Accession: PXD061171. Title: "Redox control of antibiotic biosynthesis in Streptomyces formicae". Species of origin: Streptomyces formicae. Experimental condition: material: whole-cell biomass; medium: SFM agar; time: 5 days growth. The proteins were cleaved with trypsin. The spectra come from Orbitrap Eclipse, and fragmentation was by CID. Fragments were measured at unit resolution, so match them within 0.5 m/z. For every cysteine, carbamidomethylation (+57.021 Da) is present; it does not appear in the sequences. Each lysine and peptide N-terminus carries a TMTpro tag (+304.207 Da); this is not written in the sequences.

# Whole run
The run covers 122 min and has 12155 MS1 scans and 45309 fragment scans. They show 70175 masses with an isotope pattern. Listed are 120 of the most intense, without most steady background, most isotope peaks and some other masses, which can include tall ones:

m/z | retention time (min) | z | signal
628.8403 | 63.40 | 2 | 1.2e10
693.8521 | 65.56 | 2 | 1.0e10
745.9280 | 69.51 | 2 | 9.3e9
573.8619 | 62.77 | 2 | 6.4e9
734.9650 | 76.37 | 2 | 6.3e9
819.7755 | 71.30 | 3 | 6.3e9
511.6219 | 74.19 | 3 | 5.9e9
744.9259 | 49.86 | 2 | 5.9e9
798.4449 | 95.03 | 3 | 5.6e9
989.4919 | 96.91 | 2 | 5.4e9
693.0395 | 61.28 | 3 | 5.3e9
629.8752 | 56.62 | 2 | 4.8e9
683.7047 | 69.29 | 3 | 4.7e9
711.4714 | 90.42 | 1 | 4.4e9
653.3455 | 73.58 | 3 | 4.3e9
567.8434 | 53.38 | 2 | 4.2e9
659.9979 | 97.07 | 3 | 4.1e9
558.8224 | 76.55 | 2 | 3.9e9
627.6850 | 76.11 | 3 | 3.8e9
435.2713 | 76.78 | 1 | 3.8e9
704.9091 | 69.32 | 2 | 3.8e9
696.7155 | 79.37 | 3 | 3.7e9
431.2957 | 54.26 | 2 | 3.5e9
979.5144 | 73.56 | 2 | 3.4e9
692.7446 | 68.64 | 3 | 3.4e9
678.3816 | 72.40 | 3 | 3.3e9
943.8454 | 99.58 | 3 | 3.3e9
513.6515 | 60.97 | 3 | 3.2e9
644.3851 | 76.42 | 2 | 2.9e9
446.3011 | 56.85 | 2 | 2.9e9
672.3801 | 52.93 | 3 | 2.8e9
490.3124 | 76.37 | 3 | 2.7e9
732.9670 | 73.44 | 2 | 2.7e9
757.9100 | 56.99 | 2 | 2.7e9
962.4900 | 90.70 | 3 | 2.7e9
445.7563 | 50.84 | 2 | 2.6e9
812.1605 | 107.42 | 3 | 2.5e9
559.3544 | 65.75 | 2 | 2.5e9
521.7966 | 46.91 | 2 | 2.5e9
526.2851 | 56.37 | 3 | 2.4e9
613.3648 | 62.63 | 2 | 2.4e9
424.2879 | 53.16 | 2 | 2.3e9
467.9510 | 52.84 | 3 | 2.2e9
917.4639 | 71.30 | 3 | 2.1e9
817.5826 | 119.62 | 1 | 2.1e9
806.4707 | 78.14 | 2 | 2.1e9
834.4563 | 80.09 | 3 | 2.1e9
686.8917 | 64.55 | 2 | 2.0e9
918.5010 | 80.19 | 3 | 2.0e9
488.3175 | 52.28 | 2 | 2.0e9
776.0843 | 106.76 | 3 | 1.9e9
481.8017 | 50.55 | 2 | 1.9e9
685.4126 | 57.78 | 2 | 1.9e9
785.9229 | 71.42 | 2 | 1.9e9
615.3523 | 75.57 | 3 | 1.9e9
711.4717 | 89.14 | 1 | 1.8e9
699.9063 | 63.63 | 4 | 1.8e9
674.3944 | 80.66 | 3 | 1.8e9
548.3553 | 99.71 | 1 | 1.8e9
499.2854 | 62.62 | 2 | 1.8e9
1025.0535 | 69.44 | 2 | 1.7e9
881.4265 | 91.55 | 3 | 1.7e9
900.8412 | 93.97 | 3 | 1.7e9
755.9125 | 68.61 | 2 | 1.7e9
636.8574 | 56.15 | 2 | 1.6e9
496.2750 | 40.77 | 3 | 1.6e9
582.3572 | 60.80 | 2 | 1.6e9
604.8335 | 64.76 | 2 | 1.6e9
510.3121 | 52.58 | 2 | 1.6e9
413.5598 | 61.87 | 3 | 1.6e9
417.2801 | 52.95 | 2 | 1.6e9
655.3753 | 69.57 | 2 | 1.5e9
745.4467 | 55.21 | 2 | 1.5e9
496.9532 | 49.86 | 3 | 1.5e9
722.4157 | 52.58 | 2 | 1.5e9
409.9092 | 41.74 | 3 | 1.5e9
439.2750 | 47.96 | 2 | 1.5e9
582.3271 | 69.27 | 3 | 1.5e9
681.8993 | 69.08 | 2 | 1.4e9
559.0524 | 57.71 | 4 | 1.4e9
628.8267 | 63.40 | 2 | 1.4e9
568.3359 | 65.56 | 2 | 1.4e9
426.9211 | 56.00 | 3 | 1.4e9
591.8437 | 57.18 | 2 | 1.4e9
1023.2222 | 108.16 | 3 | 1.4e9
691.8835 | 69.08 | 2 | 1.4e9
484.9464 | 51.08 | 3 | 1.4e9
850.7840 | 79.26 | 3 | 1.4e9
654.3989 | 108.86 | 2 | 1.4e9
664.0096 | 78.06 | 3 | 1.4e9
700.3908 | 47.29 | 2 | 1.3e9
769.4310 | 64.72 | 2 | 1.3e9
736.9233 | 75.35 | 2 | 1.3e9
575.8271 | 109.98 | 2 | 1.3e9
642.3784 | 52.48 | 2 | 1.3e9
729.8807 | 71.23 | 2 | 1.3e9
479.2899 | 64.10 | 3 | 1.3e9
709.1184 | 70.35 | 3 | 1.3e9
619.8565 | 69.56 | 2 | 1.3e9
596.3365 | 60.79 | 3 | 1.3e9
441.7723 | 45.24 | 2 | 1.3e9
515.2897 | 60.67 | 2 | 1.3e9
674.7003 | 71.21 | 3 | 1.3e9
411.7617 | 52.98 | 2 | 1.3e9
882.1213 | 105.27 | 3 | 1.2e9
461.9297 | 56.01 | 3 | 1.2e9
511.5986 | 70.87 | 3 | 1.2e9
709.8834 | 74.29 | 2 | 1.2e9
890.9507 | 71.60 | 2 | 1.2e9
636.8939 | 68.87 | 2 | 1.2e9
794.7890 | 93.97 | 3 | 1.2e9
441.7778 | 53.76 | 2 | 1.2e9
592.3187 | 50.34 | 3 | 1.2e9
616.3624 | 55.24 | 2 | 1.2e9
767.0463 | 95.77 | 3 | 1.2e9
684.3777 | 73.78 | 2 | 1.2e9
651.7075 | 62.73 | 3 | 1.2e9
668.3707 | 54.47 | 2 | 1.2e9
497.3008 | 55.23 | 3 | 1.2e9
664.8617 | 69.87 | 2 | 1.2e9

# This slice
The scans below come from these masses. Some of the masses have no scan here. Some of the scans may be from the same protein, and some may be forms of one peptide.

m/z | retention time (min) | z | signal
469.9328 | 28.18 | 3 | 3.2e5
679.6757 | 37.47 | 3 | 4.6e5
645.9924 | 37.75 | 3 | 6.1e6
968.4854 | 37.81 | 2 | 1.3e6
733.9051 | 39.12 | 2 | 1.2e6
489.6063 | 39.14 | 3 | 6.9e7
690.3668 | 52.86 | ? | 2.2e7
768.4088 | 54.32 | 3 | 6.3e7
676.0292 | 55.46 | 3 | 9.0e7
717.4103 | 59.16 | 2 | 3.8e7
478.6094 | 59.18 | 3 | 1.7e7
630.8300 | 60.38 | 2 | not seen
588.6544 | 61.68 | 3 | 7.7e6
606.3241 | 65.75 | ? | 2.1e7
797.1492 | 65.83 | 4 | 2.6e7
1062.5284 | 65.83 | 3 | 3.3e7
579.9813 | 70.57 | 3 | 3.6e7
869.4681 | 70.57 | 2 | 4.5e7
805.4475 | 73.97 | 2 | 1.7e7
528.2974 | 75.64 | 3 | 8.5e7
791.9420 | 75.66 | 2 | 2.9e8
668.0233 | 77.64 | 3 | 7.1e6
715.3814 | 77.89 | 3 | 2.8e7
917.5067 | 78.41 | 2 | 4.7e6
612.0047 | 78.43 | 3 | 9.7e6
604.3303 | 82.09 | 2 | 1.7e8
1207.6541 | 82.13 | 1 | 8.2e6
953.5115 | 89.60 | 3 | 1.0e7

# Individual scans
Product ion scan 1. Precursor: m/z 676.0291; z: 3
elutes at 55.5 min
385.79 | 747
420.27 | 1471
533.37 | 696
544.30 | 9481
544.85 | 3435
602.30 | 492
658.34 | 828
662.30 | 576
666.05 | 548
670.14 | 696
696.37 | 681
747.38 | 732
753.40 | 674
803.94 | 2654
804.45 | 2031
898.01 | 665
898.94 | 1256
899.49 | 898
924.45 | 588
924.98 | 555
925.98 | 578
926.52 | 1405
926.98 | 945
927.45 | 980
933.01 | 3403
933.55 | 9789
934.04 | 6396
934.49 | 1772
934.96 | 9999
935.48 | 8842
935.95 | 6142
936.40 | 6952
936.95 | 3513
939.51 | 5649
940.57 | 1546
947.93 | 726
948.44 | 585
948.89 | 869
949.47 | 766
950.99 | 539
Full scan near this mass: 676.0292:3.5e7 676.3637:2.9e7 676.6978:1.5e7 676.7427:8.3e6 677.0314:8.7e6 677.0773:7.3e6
Peaks accounted for: 385.79 y(3)++ +YKR, 899.49 y(4)+ +E, 544.30 y(6)++ +ST, 666.05 y(9)++ +GAN[+0.9840], 747.38 y(10)++ +Y, 803.94 y(11)++ +L, 420.27 b(1)+ +D, 533.37 b(2)+ +L, 696.37 b(3)+ +Y, 753.40 b(4)+ +G, 939.51 b(6)+ +AN[+0.9840], 926.52 b(11)++, 670.14 parent-H2O+++, 940.57 b(6)+ isotope
Shortlist: {"DLYGAN[+0.9840]STEYKR": "98%"}
Protein: Neutral metalloproteinase (KY5_0630c, A0A291Q2C1)

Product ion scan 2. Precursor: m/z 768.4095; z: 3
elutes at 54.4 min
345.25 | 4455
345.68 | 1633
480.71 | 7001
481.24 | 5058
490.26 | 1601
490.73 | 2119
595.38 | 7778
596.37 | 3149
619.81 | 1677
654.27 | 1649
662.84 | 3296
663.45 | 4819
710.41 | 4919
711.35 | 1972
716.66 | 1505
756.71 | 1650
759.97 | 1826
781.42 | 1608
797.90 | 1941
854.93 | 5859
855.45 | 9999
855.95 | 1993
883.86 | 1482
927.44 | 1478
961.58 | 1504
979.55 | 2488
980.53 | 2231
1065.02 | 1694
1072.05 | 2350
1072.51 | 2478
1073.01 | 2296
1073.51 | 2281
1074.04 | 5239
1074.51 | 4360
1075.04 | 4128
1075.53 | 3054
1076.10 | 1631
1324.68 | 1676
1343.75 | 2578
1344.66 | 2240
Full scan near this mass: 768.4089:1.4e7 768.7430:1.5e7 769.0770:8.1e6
Peaks accounted for: 595.38 y(3)+ +GSK, 710.41 y(4)+ +D, 781.42 y(5)+ +A, 979.55 y(7)+ +PT, 490.26 y(7)++, 1343.75 y(10)+ +YNS, 345.25 b(3)++ +RIN[+0.9840], 480.71 b(6)++ +GVD, 619.81 b(8)++ +YN, 1324.68 b(9)+ +S, 662.84 b(9)++, 797.90 b(12)++ +PTA, 854.93 b(13)++ +D, 883.86 b(14)++ +G, 927.44 b(15)++ +S, 961.58 y(7)-H2O+, 596.37 y(3)+ isotope, 1344.66 y(10)+ isotope
Shortlist: {"RIN[+0.9840]GVDYNSPTADGSK": "95%"}
Protein: Neutral metalloproteinase (KY5_0630c, A0A291Q2C1)

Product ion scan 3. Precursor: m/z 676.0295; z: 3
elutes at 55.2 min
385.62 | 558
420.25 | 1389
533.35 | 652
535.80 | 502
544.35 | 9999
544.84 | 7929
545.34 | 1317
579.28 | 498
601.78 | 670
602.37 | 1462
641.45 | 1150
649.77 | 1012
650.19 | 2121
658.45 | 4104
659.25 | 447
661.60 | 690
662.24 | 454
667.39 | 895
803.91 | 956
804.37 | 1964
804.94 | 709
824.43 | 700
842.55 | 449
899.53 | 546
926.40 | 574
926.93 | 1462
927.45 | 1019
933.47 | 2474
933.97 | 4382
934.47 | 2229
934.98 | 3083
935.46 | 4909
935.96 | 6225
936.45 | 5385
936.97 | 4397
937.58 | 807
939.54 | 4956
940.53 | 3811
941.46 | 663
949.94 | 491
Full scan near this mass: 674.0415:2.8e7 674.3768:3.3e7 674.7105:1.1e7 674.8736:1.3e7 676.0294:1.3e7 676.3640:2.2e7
Same precursor as scan 1 and at about the same time. Shared peaks include scan 1's b(1)+, b(2)+, b(6)+, b(11)++, y(4)+, y(6)++ and y(11)++.
Peaks accounted for: 899.53 y(4)+, 544.35 y(6)++ +ST, 601.78 y(7)++ +N[+0.9840], 804.37 y(11)++, 420.25 b(1)+ +D, 533.35 b(2)+ +L, 824.43 b(5)+ +YGA, 939.54 b(6)+ +N[+0.9840], 926.93 b(11)++, 940.53 b(6)+ isotope
Shortlist: {"DLYGAN[+0.9840]STEYKR": "98%"}
Protein: Neutral metalloproteinase (KY5_0630c, A0A291Q2C1)

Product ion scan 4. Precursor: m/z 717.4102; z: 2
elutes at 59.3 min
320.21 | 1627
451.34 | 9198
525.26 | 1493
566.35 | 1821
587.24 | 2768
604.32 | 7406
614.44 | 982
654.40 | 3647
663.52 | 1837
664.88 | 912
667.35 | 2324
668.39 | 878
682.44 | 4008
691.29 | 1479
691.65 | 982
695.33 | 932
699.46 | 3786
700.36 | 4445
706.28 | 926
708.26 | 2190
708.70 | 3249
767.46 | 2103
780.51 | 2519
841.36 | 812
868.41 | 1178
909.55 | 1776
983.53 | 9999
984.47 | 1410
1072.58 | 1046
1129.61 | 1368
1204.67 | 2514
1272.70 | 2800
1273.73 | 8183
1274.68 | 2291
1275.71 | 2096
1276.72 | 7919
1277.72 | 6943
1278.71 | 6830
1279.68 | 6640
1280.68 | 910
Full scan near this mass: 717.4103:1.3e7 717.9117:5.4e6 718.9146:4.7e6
Peaks accounted for: 451.34 y(1)+ +K, 566.35 y(2)+ +D, 667.35 y(3)+ +T, 780.51 y(4)+ +L, 909.55 y(5)+ +E, 1072.58 y(6)+ +Y, 525.26 b(2)+ +GY, 654.40 b(3)+ +E, 767.46 b(4)+ +L, 868.41 b(5)+ +T, 983.53 b(6)+ +D, 708.70 parent-H2O++, 668.39 y(3)+ isotope, 984.47 b(6)+ isotope
Shortlist: {"GYELTDK": "99%"}
Protein: Neutral metalloproteinase (KY5_0630c, A0A291Q2C1)

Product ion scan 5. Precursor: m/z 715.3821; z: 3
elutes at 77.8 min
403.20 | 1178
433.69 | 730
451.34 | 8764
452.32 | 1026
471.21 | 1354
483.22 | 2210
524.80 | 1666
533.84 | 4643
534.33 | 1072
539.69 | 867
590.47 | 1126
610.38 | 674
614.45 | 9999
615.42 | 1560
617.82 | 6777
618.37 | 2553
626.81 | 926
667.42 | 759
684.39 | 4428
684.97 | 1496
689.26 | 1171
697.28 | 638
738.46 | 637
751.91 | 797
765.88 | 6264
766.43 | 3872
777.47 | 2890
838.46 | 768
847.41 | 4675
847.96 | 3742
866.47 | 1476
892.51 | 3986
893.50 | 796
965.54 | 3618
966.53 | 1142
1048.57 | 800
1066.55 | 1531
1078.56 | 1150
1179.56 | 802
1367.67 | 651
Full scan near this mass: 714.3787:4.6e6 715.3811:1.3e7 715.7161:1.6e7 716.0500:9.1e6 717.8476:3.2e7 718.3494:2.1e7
Peaks accounted for: 451.34 y(1)+ +K, 614.45 y(2)+ +Y, 777.47 y(3)+ +Y, 892.51 y(4)+ +D, 1078.56 y(5)+ +W, 539.69 y(5)++, 1179.56 y(6)+ +T, 590.47 y(6)++, 610.38 b(3)+ +AAY, 667.42 b(4)+ +G, 738.46 b(5)+ +A, 866.47 b(6)+ +Q, 433.69 b(6)++, 965.54 b(7)+ +V, 483.22 b(7)++, 1066.55 b(8)+ +T, 533.84 b(8)++, 626.81 b(9)++ +W, 1367.67 b(10)+ +D, 684.39 b(10)++, 765.88 b(11)++ +Y, 847.41 b(12)++ +Y, 1048.57 b(8)-H2O+, 524.80 b(8)-H2O++, 617.82 b(9)-H2O++, 452.32 y(1)+ isotope, 615.42 y(2)+ isotope, 893.50 y(4)+ isotope, 966.53 b(7)+ isotope
Shortlist: {"AAYGAQVTWDYYK": "99%"}
Protein: Neutral metalloproteinase (KY5_0630c, A0A291Q2C1)

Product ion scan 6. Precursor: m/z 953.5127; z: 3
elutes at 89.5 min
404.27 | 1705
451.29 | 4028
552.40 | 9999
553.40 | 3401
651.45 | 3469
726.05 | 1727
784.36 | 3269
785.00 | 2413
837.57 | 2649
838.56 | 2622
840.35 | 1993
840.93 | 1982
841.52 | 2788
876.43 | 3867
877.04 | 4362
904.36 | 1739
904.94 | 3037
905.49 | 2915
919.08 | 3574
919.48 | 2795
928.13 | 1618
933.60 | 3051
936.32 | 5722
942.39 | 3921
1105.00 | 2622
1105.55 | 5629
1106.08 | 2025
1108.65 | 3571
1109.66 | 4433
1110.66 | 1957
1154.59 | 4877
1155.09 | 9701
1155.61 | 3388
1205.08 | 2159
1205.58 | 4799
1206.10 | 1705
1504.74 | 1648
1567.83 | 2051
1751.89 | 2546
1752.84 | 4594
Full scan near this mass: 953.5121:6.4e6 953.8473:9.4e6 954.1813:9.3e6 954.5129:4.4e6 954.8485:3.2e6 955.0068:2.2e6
Peaks accounted for: 451.29 y(1)+ +K, 552.40 y(2)+ +T, 651.45 y(3)+ +V, 837.57 y(4)+ +W, 1108.65 y(7)+ +GVD, 404.27 b(1)+ +V, 784.36 b(13)++, 840.35 b(14)++ +I, 876.43 b(15)++ +A, 904.94 b(16)++ +G, 1205.08 b(21)++, 1205.58 b(9)-NH3+, 1105.00 b(19)++ or y(19)-H2O++, 553.40 y(2)+ isotope
Shortlist: {"VLDCQGSGTTSGVIAGVDWVTK": "90%"}
Protein: Alkaline serine exoprotease A (KY5_0516c, A0A291Q224)

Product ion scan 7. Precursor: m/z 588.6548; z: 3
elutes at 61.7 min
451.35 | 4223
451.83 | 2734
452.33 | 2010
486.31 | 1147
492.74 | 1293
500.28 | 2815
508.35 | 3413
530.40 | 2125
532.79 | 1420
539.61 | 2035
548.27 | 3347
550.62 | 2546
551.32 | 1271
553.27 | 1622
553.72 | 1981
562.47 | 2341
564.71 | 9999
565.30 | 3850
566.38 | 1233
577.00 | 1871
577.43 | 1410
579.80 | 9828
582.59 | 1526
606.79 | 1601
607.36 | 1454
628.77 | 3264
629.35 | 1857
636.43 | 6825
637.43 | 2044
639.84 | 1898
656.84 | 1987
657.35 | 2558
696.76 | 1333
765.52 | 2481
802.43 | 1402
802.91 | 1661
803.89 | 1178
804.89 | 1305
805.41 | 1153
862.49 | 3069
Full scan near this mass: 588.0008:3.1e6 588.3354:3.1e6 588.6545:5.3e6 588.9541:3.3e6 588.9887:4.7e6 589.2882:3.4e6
Peaks accounted for: 451.35 y(1)+ +K, 508.35 y(2)+ +G, 636.43 y(4)+ +GA, 765.52 y(5)+ +E, 451.83 y(6)++ +H, 548.27 b(2)+ +WG, 862.49 b(4)+ +WQ, 500.28 b(5)++ +H, 564.71 b(6)++ +E, 628.77 b(8)++ +GA, 657.35 b(9)++ +G
Shortlist: {"WGWQHEGAGK": "99%"}
Protein: Regulatory protein (KY5_3546c, A0A291QAT2)

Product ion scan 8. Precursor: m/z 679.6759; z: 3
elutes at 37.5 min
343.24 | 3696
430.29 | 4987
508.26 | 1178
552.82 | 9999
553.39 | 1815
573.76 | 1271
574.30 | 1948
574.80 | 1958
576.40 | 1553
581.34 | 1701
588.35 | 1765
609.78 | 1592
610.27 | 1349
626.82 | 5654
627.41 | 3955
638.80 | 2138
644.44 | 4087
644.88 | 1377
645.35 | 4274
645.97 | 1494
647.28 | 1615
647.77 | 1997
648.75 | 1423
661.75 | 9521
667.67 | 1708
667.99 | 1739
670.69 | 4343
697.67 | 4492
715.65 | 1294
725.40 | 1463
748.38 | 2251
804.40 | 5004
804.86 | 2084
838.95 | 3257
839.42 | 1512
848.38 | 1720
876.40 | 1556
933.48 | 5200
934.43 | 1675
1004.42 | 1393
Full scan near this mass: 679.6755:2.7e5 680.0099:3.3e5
Peaks accounted for: 343.24 y(3)+ +PAR, 430.29 y(4)+ +S, 588.35 y(6)+ +GT, 748.38 y(7)+ +C, 876.40 y(9)+ +GA, 933.48 y(10)+ +G, 1004.42 y(11)+ +A, 638.80 y(14)++ +SGQ, 667.67 y(15)++ +G, 576.40 b(3)+ +TVA, 552.82 b(10)++, 581.34 b(11)++ +G, 609.78 b(12)++ +G, 645.35 b(13)++ +A, 725.40 b(14)++ +C, 804.40 b(16)++ +GT, 838.95 b(17)-H2O++, 848.38 b(7)+ or b(17)++, 934.43 y(10)+ isotope
Shortlist: {"TVAAGGSGQAGGACGTSPAR": "99%"}
Protein: Alkaline serine exoprotease A (KY5_0516c, A0A291Q224)

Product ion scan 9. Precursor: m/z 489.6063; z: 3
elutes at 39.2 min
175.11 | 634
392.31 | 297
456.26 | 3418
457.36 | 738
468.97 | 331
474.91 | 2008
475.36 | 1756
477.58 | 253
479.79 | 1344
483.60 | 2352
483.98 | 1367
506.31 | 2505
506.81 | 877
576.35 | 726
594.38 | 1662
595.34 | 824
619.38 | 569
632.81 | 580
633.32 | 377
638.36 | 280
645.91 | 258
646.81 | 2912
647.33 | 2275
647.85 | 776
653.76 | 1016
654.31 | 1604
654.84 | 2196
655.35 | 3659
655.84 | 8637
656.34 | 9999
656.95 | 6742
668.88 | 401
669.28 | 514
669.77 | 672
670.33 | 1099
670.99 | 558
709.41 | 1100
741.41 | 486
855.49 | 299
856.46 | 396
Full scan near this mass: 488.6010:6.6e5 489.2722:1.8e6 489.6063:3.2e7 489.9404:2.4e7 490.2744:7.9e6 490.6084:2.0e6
Peaks accounted for: 175.11 y(1)+ +R, 456.26 y(4)+ +PPS, 392.31 b(1)+ +S, 594.38 b(3)+ +TT, 741.41 b(4)+ +F, 855.49 b(5)+ +N, 506.31 b(6)++ +R, 646.81 b(9)++ +PPS, 709.41 y(6)-NH3+, 856.46 y(7)-NH3+, 475.36 b(2)-H2O+, 576.35 b(3)-H2O+, 483.60 parent-H2O+++, 457.36 y(4)+ isotope, 595.34 b(3)+ isotope
Shortlist: {"STTFNRPPSR": "99%"}
Protein: Uncharacterized protein (KY5_7900c, A0A291QMY5)

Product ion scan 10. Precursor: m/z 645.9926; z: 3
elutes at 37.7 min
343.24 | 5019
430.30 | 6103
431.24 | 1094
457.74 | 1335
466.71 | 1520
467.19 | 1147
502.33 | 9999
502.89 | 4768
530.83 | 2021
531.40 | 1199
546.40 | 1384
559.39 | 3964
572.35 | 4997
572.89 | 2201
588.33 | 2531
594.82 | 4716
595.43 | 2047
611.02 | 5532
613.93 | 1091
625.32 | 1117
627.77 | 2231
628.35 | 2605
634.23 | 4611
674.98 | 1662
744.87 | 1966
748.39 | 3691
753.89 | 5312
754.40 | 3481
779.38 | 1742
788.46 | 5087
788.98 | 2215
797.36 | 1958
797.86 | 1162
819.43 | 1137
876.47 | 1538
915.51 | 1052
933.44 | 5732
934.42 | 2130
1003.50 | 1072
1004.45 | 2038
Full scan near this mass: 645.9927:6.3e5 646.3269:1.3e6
Compared with scan 8, the neutral mass is about 101.05 Da lighter. The peaks in common include that scan's y(3)+, y(4)+, y(6)+, y(7)+, y(9)+, y(10)+ and y(11)+. Shifted by that mass, divided by the ion's charge: that scan's b(10)++ to 502.33 (b(9)++ here), b(11)++ to 530.83 (b(10)++ here), b(12)++ to 559.39 (b(11)++ here), b(13)++ to 594.82 (b(12)++ here), b(14)++ to 674.98 (b(13)++ here).
Peaks accounted for: 343.24 y(3)+ +PAR, 430.30 y(4)+ +S, 531.40 y(5)+ +T, 588.33 y(6)+ +G, 748.39 y(7)+ +C, 819.43 y(8)+ +A, 876.47 y(9)+ +G, 933.44 y(10)+ +G, 467.19 y(10)++, 1004.45 y(11)+ +A, 502.89 y(11)++, 595.43 y(13)++ +GQ, 546.40 b(3)+ +VAA, 1003.50 b(9)+, 502.33 b(9)++, 530.83 b(10)++ +G, 559.39 b(11)++ +G, 594.82 b(12)++ +A, 674.98 b(13)++ +C, 753.89 b(15)++ +GT, 797.36 b(16)++ +S, 915.51 b(8)-NH3+, 744.87 b(15)-H2O++, 788.46 b(16)-H2O++, 431.24 y(4)+ isotope, 934.42 y(10)+ isotope
Shortlist: {"VAAGGSGQAGGACGTSPAR": "99%"}
Protein: Alkaline serine exoprotease A (KY5_0516c, A0A291Q224)

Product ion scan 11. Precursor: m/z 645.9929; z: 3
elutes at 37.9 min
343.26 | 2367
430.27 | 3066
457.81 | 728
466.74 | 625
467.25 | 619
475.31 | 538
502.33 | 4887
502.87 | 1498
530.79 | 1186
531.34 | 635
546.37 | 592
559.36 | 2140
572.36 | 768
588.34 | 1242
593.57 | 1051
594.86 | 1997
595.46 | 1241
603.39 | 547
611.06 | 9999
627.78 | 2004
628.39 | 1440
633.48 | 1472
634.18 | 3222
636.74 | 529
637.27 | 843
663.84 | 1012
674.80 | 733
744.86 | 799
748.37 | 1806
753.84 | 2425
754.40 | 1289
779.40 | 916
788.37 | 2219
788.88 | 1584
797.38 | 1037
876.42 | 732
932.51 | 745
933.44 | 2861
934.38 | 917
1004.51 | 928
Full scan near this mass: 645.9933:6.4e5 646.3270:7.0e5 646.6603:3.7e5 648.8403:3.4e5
The same precursor as scan 10 and at about the same time. Shared peaks include scan 10's y(6)+, y(7)+, y(9)+, y(10)+, y(10)++, y(11)+, y(11)++ and y(13)++.
Peaks accounted for: 343.26 y(3)+ +PAR, 430.27 y(4)+ +S, 531.34 y(5)+ +T, 588.34 y(6)+ +G, 748.37 y(7)+ +C, 876.42 y(9)+ +GA, 933.44 y(10)+ +G, 467.25 y(10)++, 1004.51 y(11)+ +A, 502.87 y(11)++, 595.46 y(13)++ +GQ, 475.31 b(2)+ +VA, 546.37 b(3)+ +A, 603.39 b(4)+ +G, 932.51 b(8)+, 502.33 b(9)++ +A, 530.79 b(10)++ +G, 559.36 b(11)++ +G, 594.86 b(12)++ +A, 674.80 b(13)++ +C, 753.84 b(15)++ +GT, 797.38 b(16)++ +S, 744.86 b(15)-H2O++, 788.37 b(16)-H2O++, 934.38 y(10)+ isotope
Shortlist: {"VAAGGSGQAGGACGTSPAR": "99%"}
Protein: Alkaline serine exoprotease A (KY5_0516c, A0A291Q224)

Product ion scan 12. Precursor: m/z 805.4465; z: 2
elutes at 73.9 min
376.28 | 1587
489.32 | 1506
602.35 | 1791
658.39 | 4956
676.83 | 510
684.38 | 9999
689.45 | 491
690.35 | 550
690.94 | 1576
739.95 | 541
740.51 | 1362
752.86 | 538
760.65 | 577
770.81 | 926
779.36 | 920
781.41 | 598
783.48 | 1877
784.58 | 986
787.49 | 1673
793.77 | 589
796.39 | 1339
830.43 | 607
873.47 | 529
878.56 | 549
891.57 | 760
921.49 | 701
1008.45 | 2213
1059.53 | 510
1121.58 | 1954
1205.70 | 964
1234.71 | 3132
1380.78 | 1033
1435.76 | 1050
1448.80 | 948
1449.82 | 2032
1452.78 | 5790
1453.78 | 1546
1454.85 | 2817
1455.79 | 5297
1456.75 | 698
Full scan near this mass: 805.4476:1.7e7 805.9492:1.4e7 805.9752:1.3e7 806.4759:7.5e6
Peaks accounted for: 921.49 y(7)+, 1008.45 y(8)+ +S, 1121.58 y(9)+ +L, 1234.71 y(10)+ +L, 376.28 b(1)+ +A, 489.32 b(2)+ +L, 602.35 b(3)+ +L, 689.45 b(4)+ +S, 891.57 b(6)+ +TT, 1205.70 b(8)+ +WQ, 1435.76 b(10)+ +TE, 873.47 b(6)-H2O+, 1059.53 b(7)-H2O+, 796.39 parent-H2O++
Shortlist: {"ALLSTTWQTER": "99%"}
Protein: Uncharacterized protein (KY5_4892c, A0A291QDM4)

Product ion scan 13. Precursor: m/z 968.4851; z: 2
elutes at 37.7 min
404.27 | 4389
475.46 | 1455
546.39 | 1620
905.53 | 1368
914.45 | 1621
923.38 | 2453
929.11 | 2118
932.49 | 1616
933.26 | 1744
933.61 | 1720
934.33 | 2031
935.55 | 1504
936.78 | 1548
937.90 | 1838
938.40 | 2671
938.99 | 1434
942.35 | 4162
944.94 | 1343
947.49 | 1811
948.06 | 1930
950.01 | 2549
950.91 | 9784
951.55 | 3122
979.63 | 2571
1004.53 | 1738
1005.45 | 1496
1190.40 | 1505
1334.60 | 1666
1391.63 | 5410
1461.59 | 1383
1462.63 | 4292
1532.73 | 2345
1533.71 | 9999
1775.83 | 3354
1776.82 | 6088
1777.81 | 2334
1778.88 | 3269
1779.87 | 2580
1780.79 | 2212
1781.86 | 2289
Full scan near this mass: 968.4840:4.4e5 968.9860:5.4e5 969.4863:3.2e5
The same neutral mass as scan 10, at another charge and at about the same time. Recurring here: that scan's b(3)+, y(10)+ and y(11)+.
Peaks accounted for: 933.26 y(10)+, 1004.53 y(11)+ +A, 1461.59 y(17)+, 1532.73 y(18)+ +A, 404.27 b(1)+ +V, 475.46 b(2)+ +A, 546.39 b(3)+ +A, 932.49 b(8)+, 914.45 b(8)-H2O+
Shortlist: {"VAAGGSGQAGGACGTSPAR": "90%"}
Protein: Alkaline serine exoprotease A (KY5_0516c, A0A291Q224)

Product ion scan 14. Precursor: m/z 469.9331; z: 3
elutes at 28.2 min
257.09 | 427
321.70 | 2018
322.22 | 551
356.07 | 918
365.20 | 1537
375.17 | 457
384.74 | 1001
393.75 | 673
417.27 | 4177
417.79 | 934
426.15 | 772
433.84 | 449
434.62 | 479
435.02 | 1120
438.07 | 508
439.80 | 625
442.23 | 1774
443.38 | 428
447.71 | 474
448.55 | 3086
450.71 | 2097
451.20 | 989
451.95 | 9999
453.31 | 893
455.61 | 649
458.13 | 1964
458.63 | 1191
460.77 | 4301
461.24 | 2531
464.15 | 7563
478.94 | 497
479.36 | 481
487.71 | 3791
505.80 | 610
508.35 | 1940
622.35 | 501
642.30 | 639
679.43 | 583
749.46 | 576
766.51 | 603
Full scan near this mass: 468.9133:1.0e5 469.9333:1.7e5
Peaks accounted for: 451.20 y(1)+ +K, 508.35 y(2)+ +G, 622.35 y(3)+ +N, 679.43 y(4)+ +G, 766.51 y(5)+ +S, 448.55 y(6)++ +E, 442.23 b(1)+ +H, 257.09 b(2)++ +A, 642.30 b(3)+ +E, 321.70 b(3)++, 365.20 b(4)++ +S, 393.75 b(5)++ +G, 450.71 b(6)++ +N, 479.36 b(7)++ +G, 356.07 b(4)-H2O++, 384.74 b(5)-H2O++, 464.15 parent-H2O+++, 443.38 b(1)+ isotope
Shortlist: {"HAESGNGK": "99%"}
Protein: Neutral metalloproteinase (KY5_0630c, A0A291Q2C1)

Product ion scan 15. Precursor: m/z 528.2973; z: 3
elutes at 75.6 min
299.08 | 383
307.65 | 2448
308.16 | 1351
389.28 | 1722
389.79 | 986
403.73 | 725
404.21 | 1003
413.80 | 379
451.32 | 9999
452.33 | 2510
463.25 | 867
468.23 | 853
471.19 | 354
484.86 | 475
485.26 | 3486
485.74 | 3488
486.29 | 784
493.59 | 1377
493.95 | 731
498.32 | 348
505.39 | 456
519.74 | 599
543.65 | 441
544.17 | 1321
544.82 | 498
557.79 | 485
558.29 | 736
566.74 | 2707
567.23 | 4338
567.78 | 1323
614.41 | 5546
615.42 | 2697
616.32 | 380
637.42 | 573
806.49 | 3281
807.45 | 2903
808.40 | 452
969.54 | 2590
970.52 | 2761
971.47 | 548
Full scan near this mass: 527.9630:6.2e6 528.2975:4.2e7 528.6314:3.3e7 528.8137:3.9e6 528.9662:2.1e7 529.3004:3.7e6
Compared with scan 5, the neutral mass is about 561.25 Da lighter. Recurring here: that scan's y(1)+ and y(2)+. Shifted by that mass, divided by the ion's charge: that scan's b(8)+ to 505.39 (b(2)+ here), b(10)+ to 806.49 (b(4)+ here), b(10)++ to 403.73 (b(4)++ here), b(11)++ to 485.74 (b(5)++ here), b(12)++ to 567.23 (b(6)++ here).
Peaks accounted for: 451.32 y(1)+ +K, 614.41 y(2)+ +Y, 307.65 y(2)++, 389.28 y(3)++ +Y, 505.39 b(2)+ +VT, 806.49 b(4)+ +WD, 403.73 b(4)++, 969.54 b(5)+ +Y, 485.74 b(5)++, 567.23 b(6)++ +Y, 557.79 b(6)-H2O++, 452.33 y(1)+ isotope, 615.42 y(2)+ isotope
Shortlist: {"VTWDYYK": "99%"}
Protein: Neutral metalloproteinase (KY5_0630c, A0A291Q2C1)

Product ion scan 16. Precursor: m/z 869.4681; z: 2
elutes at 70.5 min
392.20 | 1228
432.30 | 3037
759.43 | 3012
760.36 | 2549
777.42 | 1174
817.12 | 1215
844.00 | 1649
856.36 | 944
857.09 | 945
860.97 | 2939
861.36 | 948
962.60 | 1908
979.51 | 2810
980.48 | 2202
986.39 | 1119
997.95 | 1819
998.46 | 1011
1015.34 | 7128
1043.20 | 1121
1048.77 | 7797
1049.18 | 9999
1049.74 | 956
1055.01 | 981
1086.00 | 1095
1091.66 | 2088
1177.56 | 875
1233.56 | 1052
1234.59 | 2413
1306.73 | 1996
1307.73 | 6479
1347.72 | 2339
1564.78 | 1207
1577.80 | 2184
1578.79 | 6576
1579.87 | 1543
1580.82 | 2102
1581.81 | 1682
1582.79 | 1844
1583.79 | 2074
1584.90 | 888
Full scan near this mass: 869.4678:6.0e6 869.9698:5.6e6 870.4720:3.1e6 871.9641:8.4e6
Peaks accounted for: 432.30 y(4)+, 759.43 y(7)+ +VLD, 1233.56 y(13)+, 392.20 b(1)+ +S, 777.42 b(6)+, 979.51 b(8)+ +SD, 1306.73 b(11)+ +VLD, 856.36 y(8)-H2O+, 980.48 b(8)+ isotope
Shortlist: {"SLGGSASDVLDSAVR": "80%"}
Protein: Alkaline serine exoprotease A (KY5_0516c, A0A291Q224), if the peptide is right

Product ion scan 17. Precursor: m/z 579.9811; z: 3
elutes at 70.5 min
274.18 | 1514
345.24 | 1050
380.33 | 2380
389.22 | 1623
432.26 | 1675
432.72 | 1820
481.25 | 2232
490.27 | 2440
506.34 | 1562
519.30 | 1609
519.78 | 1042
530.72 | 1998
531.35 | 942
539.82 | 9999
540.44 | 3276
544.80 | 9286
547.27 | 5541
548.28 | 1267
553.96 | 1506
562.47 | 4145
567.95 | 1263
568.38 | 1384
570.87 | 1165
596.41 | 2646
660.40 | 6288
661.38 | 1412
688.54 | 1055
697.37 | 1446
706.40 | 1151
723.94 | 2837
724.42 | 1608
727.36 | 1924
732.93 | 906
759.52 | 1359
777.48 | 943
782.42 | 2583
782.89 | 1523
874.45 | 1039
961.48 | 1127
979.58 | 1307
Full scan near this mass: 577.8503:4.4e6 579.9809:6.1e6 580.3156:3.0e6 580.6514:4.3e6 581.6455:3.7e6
Peaks accounted for: 274.18 y(2)+ +VR, 345.24 y(3)+ +A, 432.26 y(4)+ +S, 547.27 y(5)+ +D, 660.40 y(6)+ +L, 380.33 y(7)++ +V, 874.45 y(8)+ +D, 961.48 y(9)+ +S, 562.47 b(3)+ +SLG, 706.40 b(5)+ +GS, 777.48 b(6)+ +A, 432.72 b(7)++ +S, 979.58 b(8)+ +D, 490.27 b(8)++, 539.82 b(9)++ +V, 596.41 b(10)++ +L, 697.37 b(12)++ +DS, 732.93 b(13)++ +A, 782.42 b(14)++ +V, 723.94 b(13)-H2O++, 481.25 y(9)++ or b(8)-H2O++, 759.52 y(7)+ or b(6)-H2O+, 548.28 y(5)+ isotope, 661.38 y(6)+ isotope
Shortlist: {"SLGGSASDVLDSAVR": "99%"}
Protein: Alkaline serine exoprotease A (KY5_0516c, A0A291Q224)

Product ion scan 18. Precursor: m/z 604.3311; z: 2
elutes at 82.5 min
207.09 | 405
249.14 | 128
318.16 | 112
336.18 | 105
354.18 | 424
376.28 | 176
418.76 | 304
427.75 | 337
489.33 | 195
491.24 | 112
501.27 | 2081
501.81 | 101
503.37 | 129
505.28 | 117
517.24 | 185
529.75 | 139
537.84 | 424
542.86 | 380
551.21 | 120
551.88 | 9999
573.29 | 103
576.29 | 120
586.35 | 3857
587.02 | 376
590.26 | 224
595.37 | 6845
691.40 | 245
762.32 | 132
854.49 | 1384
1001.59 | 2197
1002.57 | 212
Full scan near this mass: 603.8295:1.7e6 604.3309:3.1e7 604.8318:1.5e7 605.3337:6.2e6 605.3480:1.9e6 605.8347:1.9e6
Peaks accounted for: 207.09 y(2)+ +TS, 354.18 y(3)+ +F, 376.28 b(1)+ +A, 489.33 b(2)+ +L, 590.26 b(3)+ +T, 691.40 b(4)+ +T, 854.49 b(5)+ +Y, 1001.59 b(6)+ +F, 595.37 parent-H2O++, 1002.57 b(6)+ isotope
Shortlist: {"ALTTYFTS": "99%"}
Protein: Neutral metalloproteinase (KY5_0630c, A0A291Q2C1)

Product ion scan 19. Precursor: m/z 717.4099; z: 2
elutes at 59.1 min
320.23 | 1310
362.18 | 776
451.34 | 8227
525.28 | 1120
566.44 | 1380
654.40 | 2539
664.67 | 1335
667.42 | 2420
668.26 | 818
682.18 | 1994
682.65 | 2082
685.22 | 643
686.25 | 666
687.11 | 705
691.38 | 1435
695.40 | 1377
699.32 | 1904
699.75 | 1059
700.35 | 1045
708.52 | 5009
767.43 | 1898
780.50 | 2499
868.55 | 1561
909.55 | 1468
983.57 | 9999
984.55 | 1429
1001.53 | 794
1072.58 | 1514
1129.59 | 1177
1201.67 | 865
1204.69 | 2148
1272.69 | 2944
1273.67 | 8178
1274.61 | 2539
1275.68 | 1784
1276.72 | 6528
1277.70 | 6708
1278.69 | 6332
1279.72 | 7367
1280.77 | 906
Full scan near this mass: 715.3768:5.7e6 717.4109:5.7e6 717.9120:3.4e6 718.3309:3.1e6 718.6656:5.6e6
Same precursor as scan 4 and at about the same time. Recurring here: scan 4's b(5)+, b(6)+, y(1)+, y(2)+, y(3)+, y(4)+, y(5)+ and y(6)+.
Peaks accounted for: 451.34 y(1)+ +K, 566.44 y(2)+ +D, 667.42 y(3)+ +T, 780.50 y(4)+ +L, 909.55 y(5)+ +E, 1072.58 y(6)+ +Y, 362.18 b(1)+ +G, 525.28 b(2)+ +Y, 654.40 b(3)+ +E, 767.43 b(4)+ +L, 868.55 b(5)+ +T, 983.57 b(6)+ +D, 708.52 parent-H2O++, 668.26 y(3)+ isotope, 984.55 b(6)+ isotope
Shortlist: {"GYELTDK": "99%"}
Protein: Neutral metalloproteinase (KY5_0630c, A0A291Q2C1)

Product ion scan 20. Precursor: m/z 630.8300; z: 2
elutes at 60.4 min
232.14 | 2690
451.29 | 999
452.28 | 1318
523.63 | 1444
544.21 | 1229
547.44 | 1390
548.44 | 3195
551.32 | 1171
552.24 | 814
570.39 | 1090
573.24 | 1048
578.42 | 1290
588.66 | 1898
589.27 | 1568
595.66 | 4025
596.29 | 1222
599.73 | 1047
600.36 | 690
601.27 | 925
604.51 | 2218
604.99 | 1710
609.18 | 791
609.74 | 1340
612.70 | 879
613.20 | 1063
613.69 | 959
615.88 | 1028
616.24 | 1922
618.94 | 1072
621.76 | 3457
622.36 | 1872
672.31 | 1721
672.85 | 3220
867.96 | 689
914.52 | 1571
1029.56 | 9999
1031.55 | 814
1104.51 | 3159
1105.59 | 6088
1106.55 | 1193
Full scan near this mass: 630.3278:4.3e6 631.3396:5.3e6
Peaks accounted for: 232.14 y(2)+ +GR, 452.28 b(1)+ +F, 551.32 b(2)+ +V, 622.36 b(3)+ +A, 914.52 b(5)+ +YE, 1029.56 b(6)+ +D, 604.51 b(3)-H2O+, 621.76 parent-H2O++
Shortlist: {"FVAYEDGR": "98%"}
Protein: Uncharacterized protein (KY5_7900c, A0A291QMY5)

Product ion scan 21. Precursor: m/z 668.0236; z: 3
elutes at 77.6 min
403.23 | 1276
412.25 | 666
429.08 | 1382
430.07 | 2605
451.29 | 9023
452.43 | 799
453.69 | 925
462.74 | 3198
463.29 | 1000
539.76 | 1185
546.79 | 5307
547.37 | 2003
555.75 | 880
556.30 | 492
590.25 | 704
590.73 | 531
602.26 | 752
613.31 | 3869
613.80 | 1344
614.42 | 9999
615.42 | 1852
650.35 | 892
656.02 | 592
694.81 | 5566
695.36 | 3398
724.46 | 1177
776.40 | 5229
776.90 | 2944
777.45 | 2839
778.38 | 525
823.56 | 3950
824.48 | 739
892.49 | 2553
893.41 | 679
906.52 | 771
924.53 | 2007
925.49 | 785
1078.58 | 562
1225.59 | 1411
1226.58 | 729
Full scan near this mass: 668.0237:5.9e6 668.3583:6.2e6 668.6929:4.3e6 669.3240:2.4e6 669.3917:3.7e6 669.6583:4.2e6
Relative to scan 5, the neutral mass is about 142.08 Da lighter. The peaks in common include that scan's y(1)+, y(2)+, y(3)+, y(4)+, y(5)+, y(5)++ and y(6)++. Shifted by that mass, divided by the ion's charge: that scan's b(6)+ to 724.46 (b(4)+ here), b(7)+ to 823.56 (b(5)+ here), b(7)++ to 412.25 (b(5)++ here), b(8)+ to 924.53 (b(6)+ here), b(8)++ to 462.74 (b(6)++ here).
Peaks accounted for: 451.29 y(1)+ +K, 614.42 y(2)+ +Y, 777.45 y(3)+ +Y, 892.49 y(4)+ +D, 1078.58 y(5)+ +W, 539.76 y(5)++, 590.25 y(6)++ +T, 724.46 b(4)+, 823.56 b(5)+ +V, 412.25 b(5)++, 924.53 b(6)+ +T, 462.74 b(6)++, 555.75 b(7)++ +W, 1225.59 b(8)+ +D, 613.31 b(8)++, 694.81 b(9)++ +Y, 776.40 b(10)++ +Y, 403.23 b(5)-H2O++, 906.52 b(6)-H2O+, 453.69 b(6)-H2O++, 546.79 b(7)-H2O++, 452.43 y(1)+ isotope, 615.42 y(2)+ isotope, 778.38 y(3)+ isotope, 824.48 b(5)+ isotope, 893.41 y(4)+ isotope, 925.49 b(6)+ isotope, 1226.58 b(8)+ isotope
Shortlist: {"YGAQVTWDYYK": "99%"}
Protein: Neutral metalloproteinase (KY5_0630c, A0A291Q2C1)

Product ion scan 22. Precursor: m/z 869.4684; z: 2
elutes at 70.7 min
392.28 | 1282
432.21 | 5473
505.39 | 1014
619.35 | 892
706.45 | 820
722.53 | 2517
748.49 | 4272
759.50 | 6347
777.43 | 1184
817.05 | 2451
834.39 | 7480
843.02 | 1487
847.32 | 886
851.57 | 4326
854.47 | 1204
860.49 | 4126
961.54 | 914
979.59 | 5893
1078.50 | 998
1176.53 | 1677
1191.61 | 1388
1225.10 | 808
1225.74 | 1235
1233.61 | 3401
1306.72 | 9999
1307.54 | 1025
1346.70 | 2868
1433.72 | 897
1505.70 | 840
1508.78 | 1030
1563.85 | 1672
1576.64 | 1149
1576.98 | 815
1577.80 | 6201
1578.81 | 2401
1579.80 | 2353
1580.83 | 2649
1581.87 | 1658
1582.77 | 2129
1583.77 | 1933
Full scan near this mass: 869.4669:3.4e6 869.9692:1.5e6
Same neutral mass as scan 17, in a different charge state and at about the same time. The peaks in common include that scan's b(5)+, b(6)+, b(8)+, y(4)+ and y(9)+.
Peaks accounted for: 432.21 y(4)+, 759.50 y(7)+ +VLD, 961.54 y(9)+ +SD, 1176.53 y(12)+ +GSA, 1233.61 y(13)+ +G, 1346.70 y(14)+ +L, 392.28 b(1)+ +S, 505.39 b(2)+ +L, 619.35 b(4)+ +GG, 706.45 b(5)+ +S, 777.43 b(6)+ +A, 979.59 b(8)+ +SD, 1078.50 b(9)+ +V, 1191.61 b(10)+ +L, 1306.72 b(11)+ +D, 1563.85 b(14)+ +SAV, 860.49 parent-H2O++, 1307.54 b(11)+ isotope
Shortlist: {"SLGGSASDVLDSAVR": "99%"}
Protein: Alkaline serine exoprotease A (KY5_0516c, A0A291Q224)

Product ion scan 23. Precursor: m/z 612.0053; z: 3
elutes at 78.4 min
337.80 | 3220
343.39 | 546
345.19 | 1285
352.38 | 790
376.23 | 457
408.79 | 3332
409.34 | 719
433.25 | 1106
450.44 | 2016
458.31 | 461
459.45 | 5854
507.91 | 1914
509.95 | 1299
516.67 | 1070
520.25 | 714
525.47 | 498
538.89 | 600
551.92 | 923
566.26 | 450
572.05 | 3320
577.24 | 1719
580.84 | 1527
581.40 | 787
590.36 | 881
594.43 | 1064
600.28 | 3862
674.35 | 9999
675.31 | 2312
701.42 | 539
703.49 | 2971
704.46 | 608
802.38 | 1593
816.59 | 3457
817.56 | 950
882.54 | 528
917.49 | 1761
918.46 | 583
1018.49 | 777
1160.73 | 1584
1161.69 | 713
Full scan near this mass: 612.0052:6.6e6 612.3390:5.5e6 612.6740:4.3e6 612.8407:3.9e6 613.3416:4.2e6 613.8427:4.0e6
Peaks accounted for: 376.23 y(4)+, 433.25 y(5)+ +G, 520.25 y(6)+ +S, 577.24 y(7)+ +G, 674.35 y(8)+ +P, 337.80 y(8)++, 802.38 y(9)+ +Q, 917.49 y(10)+ +D, 459.45 y(10)++, 1018.49 y(11)+ +T, 509.95 y(11)++, 566.26 y(12)++ +L, 590.36 b(3)+ +LAT, 703.49 b(4)+ +L, 352.38 b(4)++, 816.59 b(5)+ +L, 408.79 b(5)++, 1160.73 b(8)+ +TDQ, 580.84 b(8)++, 701.42 b(11)++ +PGS, 572.05 b(8)-H2O++, 675.31 y(8)+ isotope, 704.46 b(4)+ isotope, 817.56 b(5)+ isotope, 918.46 y(10)+ isotope, 1161.69 b(8)+ isotope
Shortlist: {"LATLLTDQPGSGGSGR": "99%"}
Protein: Uncharacterized protein (KY5_4892c, A0A291QDM4)

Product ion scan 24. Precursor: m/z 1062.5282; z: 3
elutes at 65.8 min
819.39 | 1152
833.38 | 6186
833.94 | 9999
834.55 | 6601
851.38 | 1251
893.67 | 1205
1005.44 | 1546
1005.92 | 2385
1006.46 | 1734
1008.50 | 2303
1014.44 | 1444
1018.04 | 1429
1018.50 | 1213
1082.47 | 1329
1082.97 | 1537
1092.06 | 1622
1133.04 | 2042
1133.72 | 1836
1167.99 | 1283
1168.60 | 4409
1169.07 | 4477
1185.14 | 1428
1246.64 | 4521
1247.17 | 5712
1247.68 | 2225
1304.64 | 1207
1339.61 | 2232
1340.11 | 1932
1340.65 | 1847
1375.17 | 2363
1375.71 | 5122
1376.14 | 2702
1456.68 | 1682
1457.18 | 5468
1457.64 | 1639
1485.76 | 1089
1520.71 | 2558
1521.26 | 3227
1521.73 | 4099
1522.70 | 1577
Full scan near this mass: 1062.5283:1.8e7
Peaks accounted for: 851.38 y(9)+, 1520.71 y(16)+, 1005.92 y(18)++ +GK, 819.39 b(5)+, 833.94 b(10)++, 1018.04 b(14)++, 1133.04 b(16)++ +QT, 1168.60 b(17)++ +A, 1246.64 b(19)++ +GV, 1456.68 b(23)++, 1006.46 y(11)-NH3+
Shortlist: {"DANDVWGNGKPSNAQTAGVDAAYGAQ": "90%"}
Protein: Neutral metalloproteinase (KY5_0630c, A0A291Q2C1)

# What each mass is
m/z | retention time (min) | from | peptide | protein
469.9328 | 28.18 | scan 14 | HAESGNGK | Neutral metalloproteinase (A0A291Q2C1)
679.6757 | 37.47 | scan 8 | TVAAGGSGQAGGACGTSPAR | Alkaline serine exoprotease A (A0A291Q224)
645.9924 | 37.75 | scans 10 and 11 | VAAGGSGQAGGACGTSPAR | Alkaline serine exoprotease A (A0A291Q224)
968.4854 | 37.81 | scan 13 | VAAGGSGQAGGACGTSPAR | Alkaline serine exoprotease A (A0A291Q224)
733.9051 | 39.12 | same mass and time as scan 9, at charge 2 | STTFNRPPSR | Uncharacterized protein (A0A291QMY5)
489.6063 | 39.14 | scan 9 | STTFNRPPSR | Uncharacterized protein (A0A291QMY5)
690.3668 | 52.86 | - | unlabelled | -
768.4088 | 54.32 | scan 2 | RIN[+0.9840]GVDYNSPTADGSK | Neutral metalloproteinase (A0A291Q2C1)
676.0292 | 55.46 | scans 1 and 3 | DLYGAN[+0.9840]STEYKR | Neutral metalloproteinase (A0A291Q2C1)
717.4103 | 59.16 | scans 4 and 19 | GYELTDK | Neutral metalloproteinase (A0A291Q2C1)
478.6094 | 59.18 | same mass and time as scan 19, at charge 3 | GYELTDK | Neutral metalloproteinase (A0A291Q2C1)
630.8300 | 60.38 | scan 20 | FVAYEDGR | Uncharacterized protein (A0A291QMY5)
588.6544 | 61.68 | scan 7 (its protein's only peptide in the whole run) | WGWQHEGAGK | Regulatory protein (A0A291QAT2) (rests on one peptide)
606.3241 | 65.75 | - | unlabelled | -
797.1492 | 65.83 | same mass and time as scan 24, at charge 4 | DANDVWGNGKPSNAQTAGVDAAYGAQ | Neutral metalloproteinase (A0A291Q2C1)
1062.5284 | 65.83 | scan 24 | DANDVWGNGKPSNAQTAGVDAAYGAQ | Neutral metalloproteinase (A0A291Q2C1)
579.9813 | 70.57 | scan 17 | SLGGSASDVLDSAVR | Alkaline serine exoprotease A (A0A291Q224)
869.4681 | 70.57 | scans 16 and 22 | SLGGSASDVLDSAVR | Alkaline serine exoprotease A (A0A291Q224)
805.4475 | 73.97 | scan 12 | ALLSTTWQTER | Uncharacterized protein (A0A291QDM4)
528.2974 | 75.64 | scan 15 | VTWDYYK | Neutral metalloproteinase (A0A291Q2C1)
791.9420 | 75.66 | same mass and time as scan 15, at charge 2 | VTWDYYK | Neutral metalloproteinase (A0A291Q2C1)
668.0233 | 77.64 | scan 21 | YGAQVTWDYYK | Neutral metalloproteinase (A0A291Q2C1)
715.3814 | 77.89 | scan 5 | AAYGAQVTWDYYK | Neutral metalloproteinase (A0A291Q2C1)
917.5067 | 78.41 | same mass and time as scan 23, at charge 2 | LATLLTDQPGSGGSGR | Uncharacterized protein (A0A291QDM4)
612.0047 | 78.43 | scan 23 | LATLLTDQPGSGGSGR | Uncharacterized protein (A0A291QDM4)
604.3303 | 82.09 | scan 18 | ALTTYFTS | Neutral metalloproteinase (A0A291Q2C1)
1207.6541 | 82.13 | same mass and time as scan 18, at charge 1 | ALTTYFTS | Neutral metalloproteinase (A0A291Q2C1)
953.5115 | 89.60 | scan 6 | VLDCQGSGTTSGVIAGVDWVTK | Alkaline serine exoprotease A (A0A291Q224)

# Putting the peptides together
- Scans 1, 2, 3, 4, 5, 14, 15, 18, 19, 21 and 24: 9 peptides of Neutral metalloproteinase (KY5_0630c, A0A291Q2C1). These scans cover residues 239-245, 257-264, 268-300, 466-481, 497-504 and 521-532 of its 543 residues.
- Scans 6, 8, 10, 11, 13, 17 and 22: 4 peptides of Alkaline serine exoprotease A (KY5_0516c, A0A291Q224). These scans cover residues 230-251, 262-276 and 286-305 of its 414 residues. Scan 16 may belong here too.
- Scans 9 and 20: 2 peptides of Uncharacterized protein (KY5_7900c, A0A291QMY5). These scans cover residues 176-185 and 220-227 of its 370 residues.
- Scans 12 and 23: 2 peptides of Uncharacterized protein (KY5_4892c, A0A291QDM4). These scans cover residues 77-92 and 209-219 of its 528 residues.